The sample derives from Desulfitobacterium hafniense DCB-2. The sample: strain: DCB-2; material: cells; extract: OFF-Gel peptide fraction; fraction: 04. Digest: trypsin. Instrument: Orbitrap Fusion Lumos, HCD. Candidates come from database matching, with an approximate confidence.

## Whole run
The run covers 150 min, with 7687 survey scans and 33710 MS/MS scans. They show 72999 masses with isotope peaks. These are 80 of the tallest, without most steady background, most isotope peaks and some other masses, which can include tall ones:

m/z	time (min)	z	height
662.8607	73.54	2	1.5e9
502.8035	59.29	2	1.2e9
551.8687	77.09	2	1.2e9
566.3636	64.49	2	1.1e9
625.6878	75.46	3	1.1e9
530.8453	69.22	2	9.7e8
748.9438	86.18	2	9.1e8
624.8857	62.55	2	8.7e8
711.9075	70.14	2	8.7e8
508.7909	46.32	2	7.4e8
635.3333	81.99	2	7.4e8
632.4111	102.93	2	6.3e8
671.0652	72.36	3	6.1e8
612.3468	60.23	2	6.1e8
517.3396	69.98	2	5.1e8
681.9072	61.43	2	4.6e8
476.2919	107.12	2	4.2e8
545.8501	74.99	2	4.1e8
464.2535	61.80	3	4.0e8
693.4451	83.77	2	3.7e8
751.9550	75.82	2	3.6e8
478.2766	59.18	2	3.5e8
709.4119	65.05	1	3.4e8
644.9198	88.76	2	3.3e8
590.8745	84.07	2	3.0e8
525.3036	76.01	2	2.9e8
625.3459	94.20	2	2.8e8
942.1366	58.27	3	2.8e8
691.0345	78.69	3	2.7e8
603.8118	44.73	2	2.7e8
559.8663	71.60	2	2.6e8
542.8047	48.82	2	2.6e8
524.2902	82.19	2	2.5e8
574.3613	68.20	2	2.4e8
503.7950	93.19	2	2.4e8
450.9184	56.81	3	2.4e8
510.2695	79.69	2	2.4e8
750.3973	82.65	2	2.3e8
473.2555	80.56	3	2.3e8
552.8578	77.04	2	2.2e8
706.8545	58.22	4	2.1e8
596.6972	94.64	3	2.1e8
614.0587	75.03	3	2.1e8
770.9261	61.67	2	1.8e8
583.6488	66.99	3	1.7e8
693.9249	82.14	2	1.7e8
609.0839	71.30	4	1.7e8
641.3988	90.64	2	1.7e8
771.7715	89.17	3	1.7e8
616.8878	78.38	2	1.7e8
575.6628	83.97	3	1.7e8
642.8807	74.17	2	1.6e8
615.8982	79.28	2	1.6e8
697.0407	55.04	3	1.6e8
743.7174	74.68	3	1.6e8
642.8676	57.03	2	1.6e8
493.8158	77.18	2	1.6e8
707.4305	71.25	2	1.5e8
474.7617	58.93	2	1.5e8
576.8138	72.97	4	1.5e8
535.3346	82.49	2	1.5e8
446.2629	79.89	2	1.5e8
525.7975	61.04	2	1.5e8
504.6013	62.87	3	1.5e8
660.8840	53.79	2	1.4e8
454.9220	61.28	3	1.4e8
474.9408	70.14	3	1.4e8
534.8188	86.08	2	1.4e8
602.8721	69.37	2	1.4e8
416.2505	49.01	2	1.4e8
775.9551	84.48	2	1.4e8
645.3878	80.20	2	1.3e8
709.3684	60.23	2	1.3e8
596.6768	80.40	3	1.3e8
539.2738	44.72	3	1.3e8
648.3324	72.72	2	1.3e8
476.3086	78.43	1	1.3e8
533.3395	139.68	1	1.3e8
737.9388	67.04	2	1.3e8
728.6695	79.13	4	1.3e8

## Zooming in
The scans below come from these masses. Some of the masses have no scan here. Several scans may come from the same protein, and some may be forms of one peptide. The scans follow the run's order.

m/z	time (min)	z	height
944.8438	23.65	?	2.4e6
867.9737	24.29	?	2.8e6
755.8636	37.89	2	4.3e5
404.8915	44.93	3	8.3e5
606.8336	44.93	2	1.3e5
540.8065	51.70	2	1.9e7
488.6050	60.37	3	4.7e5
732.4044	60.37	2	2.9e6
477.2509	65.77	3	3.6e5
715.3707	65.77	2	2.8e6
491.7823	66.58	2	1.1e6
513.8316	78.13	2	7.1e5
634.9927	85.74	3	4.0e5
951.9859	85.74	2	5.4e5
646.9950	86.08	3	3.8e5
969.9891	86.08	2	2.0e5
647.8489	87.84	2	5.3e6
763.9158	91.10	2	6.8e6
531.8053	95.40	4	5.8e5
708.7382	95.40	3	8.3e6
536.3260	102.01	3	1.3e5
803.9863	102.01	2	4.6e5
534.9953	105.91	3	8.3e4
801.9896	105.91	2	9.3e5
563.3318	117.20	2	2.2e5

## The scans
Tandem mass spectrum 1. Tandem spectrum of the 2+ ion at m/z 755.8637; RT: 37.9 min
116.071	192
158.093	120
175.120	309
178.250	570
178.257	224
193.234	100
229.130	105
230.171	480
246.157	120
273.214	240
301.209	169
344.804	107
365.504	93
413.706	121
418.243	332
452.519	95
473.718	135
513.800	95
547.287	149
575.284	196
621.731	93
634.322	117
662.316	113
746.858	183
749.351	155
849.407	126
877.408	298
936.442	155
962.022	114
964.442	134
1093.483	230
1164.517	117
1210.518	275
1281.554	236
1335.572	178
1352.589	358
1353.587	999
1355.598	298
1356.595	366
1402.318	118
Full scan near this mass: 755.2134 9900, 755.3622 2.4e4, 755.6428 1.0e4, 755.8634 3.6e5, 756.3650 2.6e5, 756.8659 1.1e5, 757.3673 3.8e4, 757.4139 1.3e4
Peaks accounted for:
* 175.120 = y1 +R
* 246.157 = y2 +A
* 418.243 = y4 +AT
* 547.287 = y5 +E
* 634.322 = y6 +S
* 849.407 = y8 +SQ
* 936.442 = y9 +S
* 1210.518 = y12 +GGC[+57.0215]
* 301.209 = b1 +[+229.1629]-A
* 575.284 = b4 +GGC[+57.0215]
* 662.316 = b5 +S
* 749.351 = b6 +S
* 877.408 = b7 +Q
* 964.442 = b8 +S
* 1093.483 = b9 +E
* 1164.517 = b10 +A
* 158.093 = y1-NH3
* 229.130 = y2-NH3
* 273.214 = a1
* 746.858 = p-H2O^2
* 230.171 = whole tag
Sequence: [+229.1629]-AGGC[+57.0215]SSQSEATAR
Reliability: 99%

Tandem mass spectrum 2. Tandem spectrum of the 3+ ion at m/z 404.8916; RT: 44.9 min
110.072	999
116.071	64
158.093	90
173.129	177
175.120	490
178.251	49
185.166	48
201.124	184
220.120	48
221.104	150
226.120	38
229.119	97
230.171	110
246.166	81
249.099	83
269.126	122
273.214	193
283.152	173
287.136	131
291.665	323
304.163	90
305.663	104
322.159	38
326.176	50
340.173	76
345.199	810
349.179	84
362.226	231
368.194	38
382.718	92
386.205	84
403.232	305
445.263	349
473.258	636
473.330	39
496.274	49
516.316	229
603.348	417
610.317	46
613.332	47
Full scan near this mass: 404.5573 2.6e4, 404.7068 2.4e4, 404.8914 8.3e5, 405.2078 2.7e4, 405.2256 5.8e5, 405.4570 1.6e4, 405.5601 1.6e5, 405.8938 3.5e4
Peaks accounted for:
* 175.120 = y1 +R
* 304.163 = y2 +E
* 403.232 = y3 +V
* 516.316 = y4 +I
* 603.348 = y5 +S
* 345.199 = b1 +[+229.1629]-D
* 473.258 = b2 +Q
* 610.317 = b3 +H
* 305.663 = b3^2
* 349.179 = b4^2 +S
* 158.093 = y1-NH3
* 287.136 = y2-NH3
* 386.205 = y3-NH3
* 340.173 = b4-H2O^2
* 445.263 = a2
* 173.129 = int SI-CO
* 201.124 = int SI
* 229.119 = int VE
* 110.072 = imm. H
* 230.171 = whole tag
Sequence: [+229.1629]-DQHSIVER
Reliability: 99%

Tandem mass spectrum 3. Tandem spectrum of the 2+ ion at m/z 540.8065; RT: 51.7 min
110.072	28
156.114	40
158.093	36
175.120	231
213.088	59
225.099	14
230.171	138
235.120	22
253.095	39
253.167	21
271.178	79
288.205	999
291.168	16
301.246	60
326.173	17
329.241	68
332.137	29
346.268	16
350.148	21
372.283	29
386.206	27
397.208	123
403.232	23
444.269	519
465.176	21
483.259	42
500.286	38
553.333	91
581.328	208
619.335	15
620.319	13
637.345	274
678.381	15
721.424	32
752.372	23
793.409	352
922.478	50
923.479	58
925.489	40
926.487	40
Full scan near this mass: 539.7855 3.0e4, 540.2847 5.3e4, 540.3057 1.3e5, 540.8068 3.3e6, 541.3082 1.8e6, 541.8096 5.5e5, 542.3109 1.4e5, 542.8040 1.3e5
Peaks accounted for:
* 175.120 = y1 +R
* 288.205 = y2 +I
* 403.232 = y3 +D
* 500.286 = y4 +P
* 637.345 = y5 +H
* 752.372 = y6 +D
* 329.241 = b1 +[+229.1629]-V
* 444.269 = b2 +D
* 581.328 = b3 +H
* 678.381 = b4 +P
* 793.409 = b5 +D
* 397.208 = b5^2
* 158.093 = y1-NH3
* 271.178 = y2-NH3
* 386.206 = y3-NH3
* 483.259 = y4-NH3
* 619.335 = y5-H2O
* 620.319 = y5-NH3
* 301.246 = a1
* 553.333 = a3
* 213.088 = int PD
* 225.099 = int DH-CO
* 235.120 = int HP
* 253.095 = int DH
* 326.173 = int PDI
* 350.148 = int DHP
* 465.176 = int DHPD
* 110.072 = imm. H
* 230.171 = whole tag
Sequence: [+229.1629]-VDHPDIR
Reliability: 99%

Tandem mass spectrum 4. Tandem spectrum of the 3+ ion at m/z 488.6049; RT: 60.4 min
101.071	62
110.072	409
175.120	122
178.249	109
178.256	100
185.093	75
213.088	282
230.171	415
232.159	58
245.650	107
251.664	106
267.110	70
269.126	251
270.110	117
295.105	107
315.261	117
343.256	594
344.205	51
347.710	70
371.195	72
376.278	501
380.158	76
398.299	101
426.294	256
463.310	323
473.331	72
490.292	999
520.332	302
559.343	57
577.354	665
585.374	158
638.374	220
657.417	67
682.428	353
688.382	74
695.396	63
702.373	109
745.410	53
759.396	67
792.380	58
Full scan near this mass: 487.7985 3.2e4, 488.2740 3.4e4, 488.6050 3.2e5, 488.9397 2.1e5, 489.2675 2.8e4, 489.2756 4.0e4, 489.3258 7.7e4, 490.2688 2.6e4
Peaks accounted for:
* 376.278 = y1 +K[+229.1629]
* 463.310 = y2 +S
* 232.159 = y2^2
* 520.332 = y3 +G
* 577.354 = y4 +G
* 343.256 = b1 +[+229.1629]-L
* 490.292 = b2 +M[+15.9949]
* 702.373 = b4 +PD
* 759.396 = b5 +G
* 251.664 = y3-H2O^2
* 559.343 = y4-H2O
* 688.382 = y5-NH3
* 344.205 = y5-H2O^2
* 745.410 = y6-NH3
* 426.294 = b2-CH4SO
* 638.374 = b4-CH4SO
* 695.396 = b5-CH4SO
* 315.261 = a1
* 185.093 = int PD-CO
* 213.088 = int PD
* 270.110 = int PDG
* 101.071 = imm. Q
* 230.171 = whole tag
Sequence: [+229.1629]-LM[+15.9949]PDGQGGSK[+229.1629]
Reliability: 99%

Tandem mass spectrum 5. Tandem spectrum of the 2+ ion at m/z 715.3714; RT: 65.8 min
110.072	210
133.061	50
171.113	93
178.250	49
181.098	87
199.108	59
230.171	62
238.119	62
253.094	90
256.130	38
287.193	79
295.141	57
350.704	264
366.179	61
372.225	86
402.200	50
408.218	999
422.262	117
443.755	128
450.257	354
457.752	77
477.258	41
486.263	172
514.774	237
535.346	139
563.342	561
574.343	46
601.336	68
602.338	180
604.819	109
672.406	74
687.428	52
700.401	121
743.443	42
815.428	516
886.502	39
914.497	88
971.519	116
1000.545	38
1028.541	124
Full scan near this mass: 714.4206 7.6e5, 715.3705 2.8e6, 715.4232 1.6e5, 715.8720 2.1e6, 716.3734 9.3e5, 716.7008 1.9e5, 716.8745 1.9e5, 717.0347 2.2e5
Peaks accounted for:
* 133.061 = y1 +N
* 402.200 = y4 +PTA
* 287.193 = b1 +[+229.1629]-G
* 450.257 = b2 +Y
* 563.342 = b3 +I
* 700.401 = b4 +H
* 815.428 = b5 +D
* 914.497 = b6 +V
* 457.752 = b6^2
* 971.519 = b7 +G
* 486.263 = b7^2
* 1028.541 = b8 +G
* 514.774 = b8^2
* 477.258 = b7-H2O^2
* 604.819 = b10-H2O^2
* 422.262 = a2
* 535.346 = a3
* 672.406 = a4
* 886.502 = a6
* 1000.545 = a8
* 171.113 = int PT-CO
* 181.098 = int PT-H2O
* 199.108 = int PT
* 238.119 = int GPT-H2O
* 253.094 = int HD
* 256.130 = int GPT
* 366.179 = int IHD
* 110.072 = imm. H
* 230.171 = whole tag
Sequence: [+229.1629]-GYIHDVGGPTAN
Reliability: 99%

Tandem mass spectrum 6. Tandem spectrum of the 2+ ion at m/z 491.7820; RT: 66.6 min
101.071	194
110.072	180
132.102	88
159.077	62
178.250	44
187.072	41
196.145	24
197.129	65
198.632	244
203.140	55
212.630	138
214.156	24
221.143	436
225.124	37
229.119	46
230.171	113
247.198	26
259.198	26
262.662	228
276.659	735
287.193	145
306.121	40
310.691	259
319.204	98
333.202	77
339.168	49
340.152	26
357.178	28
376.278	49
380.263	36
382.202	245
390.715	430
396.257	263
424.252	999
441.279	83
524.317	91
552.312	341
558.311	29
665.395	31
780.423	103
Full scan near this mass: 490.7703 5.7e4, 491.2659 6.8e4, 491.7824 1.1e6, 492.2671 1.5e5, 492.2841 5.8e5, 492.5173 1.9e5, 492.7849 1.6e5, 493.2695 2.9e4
Peaks accounted for:
* 132.102 = y1 +L
* 203.140 = y2 +A
* 287.193 = b1 +[+229.1629]-G
* 424.252 = b2 +H
* 552.312 = b3 +Q
* 665.395 = b4 +L
* 333.202 = b4^2
* 780.423 = b5 +D
* 390.715 = b5^2
* 382.202 = b5-NH3^2
* 259.198 = a1
* 396.257 = a2
* 524.317 = a3
* 159.077 = int DA-CO
* 187.072 = int DA
* 229.119 = int LD
* 357.178 = int QLD
* 101.071 = imm. Q
* 110.072 = imm. H
* 230.171 = whole tag
Sequence: [+229.1629]-GHQLDAL
Reliability: 99%

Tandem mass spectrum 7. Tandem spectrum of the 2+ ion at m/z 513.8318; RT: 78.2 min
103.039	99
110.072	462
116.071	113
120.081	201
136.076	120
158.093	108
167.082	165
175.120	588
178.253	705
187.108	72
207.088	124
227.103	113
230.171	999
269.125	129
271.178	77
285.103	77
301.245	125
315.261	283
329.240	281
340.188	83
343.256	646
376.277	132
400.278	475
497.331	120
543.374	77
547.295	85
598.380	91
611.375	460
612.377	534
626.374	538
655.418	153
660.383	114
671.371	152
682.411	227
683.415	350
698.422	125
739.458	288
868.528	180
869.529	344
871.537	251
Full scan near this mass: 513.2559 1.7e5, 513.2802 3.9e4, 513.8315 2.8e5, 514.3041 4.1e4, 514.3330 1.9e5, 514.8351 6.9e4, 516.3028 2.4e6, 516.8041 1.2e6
Peaks accounted for:
* 175.120 = y1 +R
* 698.422 = y6
* 329.240 = b1 +[+229.1629]-V
* 400.278 = b2 +A
* 497.331 = b3 +P
* 626.374 = b4 +E
* 739.458 = b5 +L
* 158.093 = y1-NH3
* 271.178 = y2-NH3
* 301.245 = a1
* 598.380 = a4
* 340.188 = int PEL
* 230.171 = whole tag
Sequence: [+229.1629]-VAPELIR
Reliability: 98%

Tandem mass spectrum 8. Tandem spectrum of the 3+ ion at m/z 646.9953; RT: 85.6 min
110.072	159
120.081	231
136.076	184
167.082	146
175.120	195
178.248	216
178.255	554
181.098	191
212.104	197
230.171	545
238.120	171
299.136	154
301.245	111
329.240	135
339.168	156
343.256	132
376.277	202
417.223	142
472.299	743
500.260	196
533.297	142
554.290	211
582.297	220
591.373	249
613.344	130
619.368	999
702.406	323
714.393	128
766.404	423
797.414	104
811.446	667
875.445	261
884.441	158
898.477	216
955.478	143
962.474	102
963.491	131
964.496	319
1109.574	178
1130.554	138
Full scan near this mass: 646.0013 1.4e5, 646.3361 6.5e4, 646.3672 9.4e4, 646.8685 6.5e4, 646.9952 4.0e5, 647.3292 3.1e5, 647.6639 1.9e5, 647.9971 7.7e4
Peaks accounted for:
* 175.120 = y1 +R
* 417.223 = y4 +NAG
* 875.445 = y8
* 962.474 = y9 +S
* 343.256 = b1 +[+229.1629]-L
* 472.299 = b2 +E
* 619.368 = b3 +F
* 766.404 = b4 +M[+15.9949]
* 500.260 = y5-CH4SO
* 613.344 = y6-CH4SO
* 714.393 = y7-CH4SO
* 811.446 = y8-CH4SO
* 898.477 = y9-CH4SO
* 1109.574 = y11-CH4SO
* 702.406 = b4-CH4SO
* 591.373 = a3
* 299.136 = int PNS
* 120.081 = imm. F
* 230.171 = whole tag
Sequence: [+229.1629]-LEFM[+15.9949]PNSPTLM[+15.9949]NAGR
Reliability: 99%

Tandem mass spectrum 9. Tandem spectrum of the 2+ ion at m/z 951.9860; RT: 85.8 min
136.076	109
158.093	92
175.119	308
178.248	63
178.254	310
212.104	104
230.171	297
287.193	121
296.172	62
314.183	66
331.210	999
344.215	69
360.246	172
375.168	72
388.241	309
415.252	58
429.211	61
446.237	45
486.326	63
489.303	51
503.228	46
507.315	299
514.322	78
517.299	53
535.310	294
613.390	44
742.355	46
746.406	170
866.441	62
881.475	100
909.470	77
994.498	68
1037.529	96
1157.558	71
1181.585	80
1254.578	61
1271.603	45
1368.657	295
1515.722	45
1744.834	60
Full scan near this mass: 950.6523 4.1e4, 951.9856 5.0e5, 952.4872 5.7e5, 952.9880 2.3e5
Peaks accounted for:
* 175.119 = y1 +R
* 331.210 = y3 +GV
* 446.237 = y4 +D
* 866.441 = y8
* 994.498 = y9 +Q
* 1157.558 = y10 +Y
* 1271.603 = y11 +N
* 1368.657 = y12 +P
* 1515.722 = y13 +F
* 287.193 = b1 +[+229.1629]-G
* 388.241 = b2 +T
* 535.310 = b3 +F
* 746.406 = b5 +PN
* 909.470 = b6 +Y
* 1037.529 = b7 +Q
* 1181.585 = b9 +GS
* 158.093 = y1-NH3
* 314.183 = y3-NH3
* 429.211 = y4-NH3
* 1254.578 = y11-NH3
* 517.299 = b3-H2O
* 360.246 = a2
* 507.315 = a3
* 881.475 = a6
* 212.104 = int PN
* 375.168 = int PNY
* 503.228 = int PNYQ
* 136.076 = imm. Y
* 230.171 = whole tag
Sequence: [+229.1629]-GTFPNYQGSIYDGVR
Reliability: 99%

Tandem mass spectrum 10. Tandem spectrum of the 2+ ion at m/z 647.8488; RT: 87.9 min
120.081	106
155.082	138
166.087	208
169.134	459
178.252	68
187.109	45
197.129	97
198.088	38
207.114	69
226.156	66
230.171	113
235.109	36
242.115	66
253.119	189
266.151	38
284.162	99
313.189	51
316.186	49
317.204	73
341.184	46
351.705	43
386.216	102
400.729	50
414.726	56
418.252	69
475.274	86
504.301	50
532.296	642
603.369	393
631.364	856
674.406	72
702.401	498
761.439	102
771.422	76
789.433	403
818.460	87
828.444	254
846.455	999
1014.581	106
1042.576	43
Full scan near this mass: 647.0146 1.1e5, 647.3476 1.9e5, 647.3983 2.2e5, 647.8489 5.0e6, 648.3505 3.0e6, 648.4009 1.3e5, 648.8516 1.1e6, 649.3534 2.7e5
Peaks accounted for:
* 166.087 = y1 +F
* 253.119 = y2 +S
* 317.204 = b1 +[+229.1629]-S
* 418.252 = b2 +T
* 475.274 = b3 +G
* 532.296 = b4 +G
* 631.364 = b5 +V
* 702.401 = b6 +A
* 789.433 = b7 +S
* 846.455 = b8 +G
* 1042.576 = b10 +PV
* 235.109 = y2-H2O
* 771.422 = b7-H2O
* 828.444 = b8-H2O
* 504.301 = a4
* 603.369 = a5
* 674.406 = a6
* 761.439 = a7
* 818.460 = a8
* 1014.581 = a10
* 155.082 = int GP
* 169.134 = int PV-CO
* 187.109 = int VS
* 197.129 = int PV
* 242.115 = int SGP
* 266.151 = int PVS-H2O
* 284.162 = int PVS
* 341.184 = int SGPV
* 120.081 = imm. F
* 230.171 = whole tag
Sequence: [+229.1629]-STGGVASGPVSF
Reliability: 99%

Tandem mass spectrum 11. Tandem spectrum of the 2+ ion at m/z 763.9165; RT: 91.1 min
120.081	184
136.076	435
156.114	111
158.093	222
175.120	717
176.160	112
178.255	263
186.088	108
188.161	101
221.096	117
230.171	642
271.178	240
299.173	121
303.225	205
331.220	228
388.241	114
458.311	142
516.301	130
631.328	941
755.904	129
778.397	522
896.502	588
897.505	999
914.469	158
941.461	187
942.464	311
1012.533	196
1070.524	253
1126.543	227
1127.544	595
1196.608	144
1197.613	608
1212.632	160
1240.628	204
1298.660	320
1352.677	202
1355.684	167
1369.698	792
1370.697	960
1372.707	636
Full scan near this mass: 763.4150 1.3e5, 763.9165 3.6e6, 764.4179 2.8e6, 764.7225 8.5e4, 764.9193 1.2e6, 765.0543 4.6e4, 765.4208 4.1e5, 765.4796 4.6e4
Peaks accounted for:
* 175.120 = y1 +R
* 458.311 = y4 +GLL
* 896.502 = y7 +FYQ
* 1196.608 = y10 +GQD
* 331.220 = b1 +[+229.1629]-T
* 388.241 = b2 +G
* 516.301 = b3 +Q
* 631.328 = b4 +D
* 778.397 = b5 +F
* 941.461 = b6 +Y
* 1126.543 = b8 +QG
* 158.093 = y1-NH3
* 271.178 = y2-NH3
* 303.225 = a1
* 299.173 = int QGL
* 120.081 = imm. F
* 136.076 = imm. Y
* 230.171 = whole tag
Sequence: [+229.1629]-TGQDFYQGLLR
Reliability: 99%

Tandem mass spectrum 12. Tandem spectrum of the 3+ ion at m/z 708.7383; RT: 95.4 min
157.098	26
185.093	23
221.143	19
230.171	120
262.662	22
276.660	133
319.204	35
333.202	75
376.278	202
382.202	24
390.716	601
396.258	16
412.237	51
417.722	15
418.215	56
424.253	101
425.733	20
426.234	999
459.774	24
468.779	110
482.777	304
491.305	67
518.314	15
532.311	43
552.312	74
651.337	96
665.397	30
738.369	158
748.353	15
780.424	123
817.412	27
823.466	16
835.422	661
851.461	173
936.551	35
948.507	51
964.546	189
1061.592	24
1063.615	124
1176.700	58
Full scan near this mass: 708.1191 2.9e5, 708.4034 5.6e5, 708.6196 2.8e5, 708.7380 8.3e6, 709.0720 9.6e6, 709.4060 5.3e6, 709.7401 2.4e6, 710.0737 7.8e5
Against scan 6, the neutral mass is about 1141.64 Da heavier. The peaks in common include scan 6's b2, b3, b4, b4^2, b5 and b5^2.
Peaks accounted for:
* 376.278 = y1 +K[+229.1629]
* 491.305 = y2 +D
* 651.337 = y3 +C[+57.0215]
* 738.369 = y4 +S
* 835.422 = y5 +P
* 418.215 = y5^2
* 948.507 = y6 +I
* 1061.592 = y7 +L
* 424.253 = b2 +[+229.1629]-GH
* 552.312 = b3 +Q
* 276.660 = b3^2
* 665.397 = b4 +L
* 333.202 = b4^2
* 780.424 = b5 +D
* 390.716 = b5^2
* 851.461 = b6 +A
* 426.234 = b6^2
* 964.546 = b7 +L
* 482.777 = b7^2
* 1063.615 = b8 +V
* 532.311 = b8^2
* 1176.700 = b9 +L
* 817.412 = y5-H2O
* 382.202 = b5-NH3^2
* 417.722 = b6-NH3^2
* 396.258 = a2
* 823.466 = a6
* 936.551 = a7
* 157.098 = int PS-CO
* 185.093 = int PS
* 230.171 = whole tag
Sequence: [+229.1629]-GHQLDALVLIPSC[+57.0215]DK[+229.1629]
Reliability: 99%

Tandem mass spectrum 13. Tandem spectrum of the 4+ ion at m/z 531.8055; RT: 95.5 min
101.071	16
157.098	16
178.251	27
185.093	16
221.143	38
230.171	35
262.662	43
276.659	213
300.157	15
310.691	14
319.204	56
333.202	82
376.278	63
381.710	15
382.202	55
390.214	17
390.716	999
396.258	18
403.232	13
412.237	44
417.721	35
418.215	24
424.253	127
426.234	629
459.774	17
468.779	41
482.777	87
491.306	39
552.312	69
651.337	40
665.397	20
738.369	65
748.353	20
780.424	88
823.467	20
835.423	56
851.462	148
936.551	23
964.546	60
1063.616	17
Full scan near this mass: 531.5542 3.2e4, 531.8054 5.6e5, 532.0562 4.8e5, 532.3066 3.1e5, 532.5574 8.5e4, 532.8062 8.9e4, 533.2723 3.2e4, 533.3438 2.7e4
Same neutral mass as scan 12, in a different charge state and at about the same time. Recurring here: that scan's b7^2, b8, y1, y2, y3, y4, y5 and y5^2.
Peaks accounted for:
* 376.278 = y1 +K[+229.1629]
* 491.306 = y2 +D
* 651.337 = y3 +C[+57.0215]
* 738.369 = y4 +S
* 835.423 = y5 +P
* 418.215 = y5^2
* 424.253 = b2 +[+229.1629]-GH
* 552.312 = b3 +Q
* 276.659 = b3^2
* 665.397 = b4 +L
* 333.202 = b4^2
* 780.424 = b5 +D
* 390.716 = b5^2
* 851.462 = b6 +A
* 426.234 = b6^2
* 964.546 = b7 +L
* 482.777 = b7^2
* 1063.616 = b8 +V
* 381.710 = b5-H2O^2
* 382.202 = b5-NH3^2
* 417.721 = b6-NH3^2
* 396.258 = a2
* 823.467 = a6
* 936.551 = a7
* 157.098 = int PS-CO
* 185.093 = int PS
* 300.157 = int LDA
* 101.071 = imm. Q
* 230.171 = whole tag
Sequence: [+229.1629]-GHQLDALVLIPSC[+57.0215]DK[+229.1629]
Reliability: 99%

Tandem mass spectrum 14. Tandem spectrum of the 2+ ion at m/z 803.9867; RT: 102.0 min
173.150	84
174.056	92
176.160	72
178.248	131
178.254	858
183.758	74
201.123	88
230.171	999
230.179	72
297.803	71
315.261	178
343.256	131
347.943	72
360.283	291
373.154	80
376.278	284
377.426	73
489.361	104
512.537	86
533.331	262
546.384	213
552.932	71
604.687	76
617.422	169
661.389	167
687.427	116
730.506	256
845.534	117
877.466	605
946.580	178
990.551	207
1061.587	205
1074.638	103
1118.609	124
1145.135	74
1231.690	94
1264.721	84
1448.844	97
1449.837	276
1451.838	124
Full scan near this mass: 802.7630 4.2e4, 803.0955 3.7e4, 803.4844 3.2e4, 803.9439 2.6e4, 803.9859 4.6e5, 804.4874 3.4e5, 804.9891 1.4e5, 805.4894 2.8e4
Peaks accounted for:
* 376.278 = y1 +K[+229.1629]
* 489.361 = y2 +L
* 546.384 = y3 +G
* 617.422 = y4 +A
* 730.506 = y5 +L
* 845.534 = y6 +D
* 946.580 = y7 +T
* 1074.638 = y8 +Q
* 1264.721 = y9 +W[+3.9949]
* 343.256 = b1 +[+229.1629]-L
* 533.331 = b2 +W[+3.9949]
* 661.389 = b3 +Q
* 877.466 = b5 +TD
* 990.551 = b6 +L
* 1061.587 = b7 +A
* 1118.609 = b8 +G
* 1231.690 = b9 +L
* 315.261 = a1
* 230.171 = whole tag
Sequence: [+229.1629]-LW[+3.9949]QTDLAGLK[+229.1629]
Reliability: 90%

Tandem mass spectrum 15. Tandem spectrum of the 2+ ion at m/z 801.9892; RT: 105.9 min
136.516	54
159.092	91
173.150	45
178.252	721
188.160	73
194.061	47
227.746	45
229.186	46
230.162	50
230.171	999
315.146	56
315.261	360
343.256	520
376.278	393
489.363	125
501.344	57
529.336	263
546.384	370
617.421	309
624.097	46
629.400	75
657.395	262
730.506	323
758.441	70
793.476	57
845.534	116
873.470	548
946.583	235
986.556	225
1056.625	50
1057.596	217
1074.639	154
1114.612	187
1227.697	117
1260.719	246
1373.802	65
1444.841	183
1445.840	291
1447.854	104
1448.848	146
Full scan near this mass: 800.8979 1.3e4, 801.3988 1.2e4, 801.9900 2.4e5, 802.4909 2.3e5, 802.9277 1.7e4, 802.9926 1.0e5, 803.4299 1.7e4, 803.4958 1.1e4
Compared with scan 14, the neutral mass is about 4.00 Da lighter. Recurring here: scan 14's y1, y2, y3, y4, y5, y6, y7 and y8. Moved by the same mass: scan 14's b2 to 529.336, b3 to 657.395, b5 to 873.470, b6 to 986.556, b7 to 1057.596.
Peaks accounted for:
* 376.278 = y1 +K[+229.1629]
* 489.363 = y2 +L
* 546.384 = y3 +G
* 617.421 = y4 +A
* 730.506 = y5 +L
* 845.534 = y6 +D
* 946.583 = y7 +T
* 1074.639 = y8 +Q
* 1260.719 = y9 +W
* 343.256 = b1 +[+229.1629]-L
* 529.336 = b2 +W
* 657.395 = b3 +Q
* 758.441 = b4 +T
* 873.470 = b5 +D
* 986.556 = b6 +L
* 1057.596 = b7 +A
* 1114.612 = b8 +G
* 1227.697 = b9 +L
* 1056.625 = y8-H2O
* 315.261 = a1
* 501.344 = a2
* 629.400 = a3
* 793.476 = p-NH3^2
* 315.146 = int WQ
* 159.092 = imm. W
* 230.171 = whole tag
Sequence: [+229.1629]-LWQTDLAGLK[+229.1629]
Reliability: 99%

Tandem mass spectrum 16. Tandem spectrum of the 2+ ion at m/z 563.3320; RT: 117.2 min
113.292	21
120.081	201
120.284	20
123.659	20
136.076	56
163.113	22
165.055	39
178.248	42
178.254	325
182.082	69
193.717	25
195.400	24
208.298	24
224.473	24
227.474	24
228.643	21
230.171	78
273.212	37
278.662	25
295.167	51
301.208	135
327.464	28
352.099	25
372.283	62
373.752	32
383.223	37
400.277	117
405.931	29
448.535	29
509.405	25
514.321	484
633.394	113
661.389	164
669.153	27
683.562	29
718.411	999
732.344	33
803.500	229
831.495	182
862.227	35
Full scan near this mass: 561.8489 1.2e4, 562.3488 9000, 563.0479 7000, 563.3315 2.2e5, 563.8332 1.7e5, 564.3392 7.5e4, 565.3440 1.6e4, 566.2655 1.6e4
Peaks accounted for:
* 182.082 = y1 +Y
* 295.167 = y2 +I
* 301.208 = b1 +[+229.1629]-A
* 400.277 = b2 +V
* 514.321 = b3 +N
* 661.389 = b4 +F
* 718.411 = b5 +G
* 831.495 = b6 +L
* 273.212 = a1
* 372.283 = a2
* 633.394 = a4
* 803.500 = a6
* 120.081 = imm. F
* 136.076 = imm. Y
* 230.171 = whole tag
Sequence: [+229.1629]-AVNFGLIY
Reliability: 99%

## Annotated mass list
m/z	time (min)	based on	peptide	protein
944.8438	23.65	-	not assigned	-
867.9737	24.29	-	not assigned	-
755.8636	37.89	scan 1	[+229.1629]-AGGC[+57.0215]SSQSEATAR	Ribonucleoside-diphosphate reductase (B8G0R6)
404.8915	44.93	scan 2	[+229.1629]-DQHSIVER	polA
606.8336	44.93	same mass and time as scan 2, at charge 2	[+229.1629]-DQHSIVER	polA
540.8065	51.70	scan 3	[+229.1629]-VDHPDIR	Ribonucleoside-diphosphate reductase (B8G0R6)
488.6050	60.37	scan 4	[+229.1629]-LM[+15.9949]PDGQGGSK[+229.1629]	Ribonucleoside-diphosphate reductase (B8G0R6)
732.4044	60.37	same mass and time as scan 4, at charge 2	[+229.1629]-LM[+15.9949]PDGQGGSK[+229.1629]	Ribonucleoside-diphosphate reductase (B8G0R6)
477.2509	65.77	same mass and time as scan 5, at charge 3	[+229.1629]-GYIHDVGGPTAN	Radical SAM domain protein (B8G088)
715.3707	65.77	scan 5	[+229.1629]-GYIHDVGGPTAN	Radical SAM domain protein (B8G088)
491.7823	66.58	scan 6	[+229.1629]-GHQLDAL	ilvD
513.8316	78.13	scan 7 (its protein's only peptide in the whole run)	[+229.1629]-VAPELIR	C_GCAxxG_C_C family protein (B8G0A5) (rests on one peptide)
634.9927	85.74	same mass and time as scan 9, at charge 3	[+229.1629]-GTFPNYQGSIYDGVR	Ribonucleoside-diphosphate reductase (B8G0R6)
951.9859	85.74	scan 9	[+229.1629]-GTFPNYQGSIYDGVR	Ribonucleoside-diphosphate reductase (B8G0R6)
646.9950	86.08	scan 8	[+229.1629]-LEFM[+15.9949]PNSPTLM[+15.9949]NAGR	Ribonucleoside-diphosphate reductase (B8G0R6)
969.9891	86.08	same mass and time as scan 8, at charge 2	[+229.1629]-LEFM[+15.9949]PNSPTLM[+15.9949]NAGR	Ribonucleoside-diphosphate reductase (B8G0R6)
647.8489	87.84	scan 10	[+229.1629]-STGGVASGPVSF	Ribonucleoside-diphosphate reductase (B8G0R6)
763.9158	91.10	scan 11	[+229.1629]-TGQDFYQGLLR	Ribonucleoside-diphosphate reductase (B8G0R6)
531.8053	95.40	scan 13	[+229.1629]-GHQLDALVLIPSC[+57.0215]DK[+229.1629]	ilvD
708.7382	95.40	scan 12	[+229.1629]-GHQLDALVLIPSC[+57.0215]DK[+229.1629]	ilvD
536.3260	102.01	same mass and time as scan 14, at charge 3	[+229.1629]-LW[+3.9949]QTDLAGLK[+229.1629]	Ribonucleoside-diphosphate reductase (B8G0R6)
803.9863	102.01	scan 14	[+229.1629]-LW[+3.9949]QTDLAGLK[+229.1629]	Ribonucleoside-diphosphate reductase (B8G0R6)
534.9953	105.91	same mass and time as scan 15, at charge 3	[+229.1629]-LWQTDLAGLK[+229.1629]	Ribonucleoside-diphosphate reductase (B8G0R6)
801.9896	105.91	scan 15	[+229.1629]-LWQTDLAGLK[+229.1629]	Ribonucleoside-diphosphate reductase (B8G0R6)
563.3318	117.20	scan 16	[+229.1629]-AVNFGLIY	polA

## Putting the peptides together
- Scans 1, 3, 4, 8, 9, 10, 11, 14 and 15: 8 peptides of Ribonucleoside-diphosphate reductase (Dhaf_0267, B8G0R6). These scans cover residues 79-93, 146-157, 184-190, 488-498, 519-528, 554-563, 771-785 and 1020-1032 of its 1153 residues.
- Scans 2 and 16: 2 peptides of DNA polymerase I (polA, B8FU82). These scans cover residues 562-569 and 701-708 of its 873 residues.
- Scans 6, 12 and 13: 2 peptides of Dihydroxy-acid dehydratase (ilvD, B8FU95). These scans cover residues 107-121 of its 563 residues.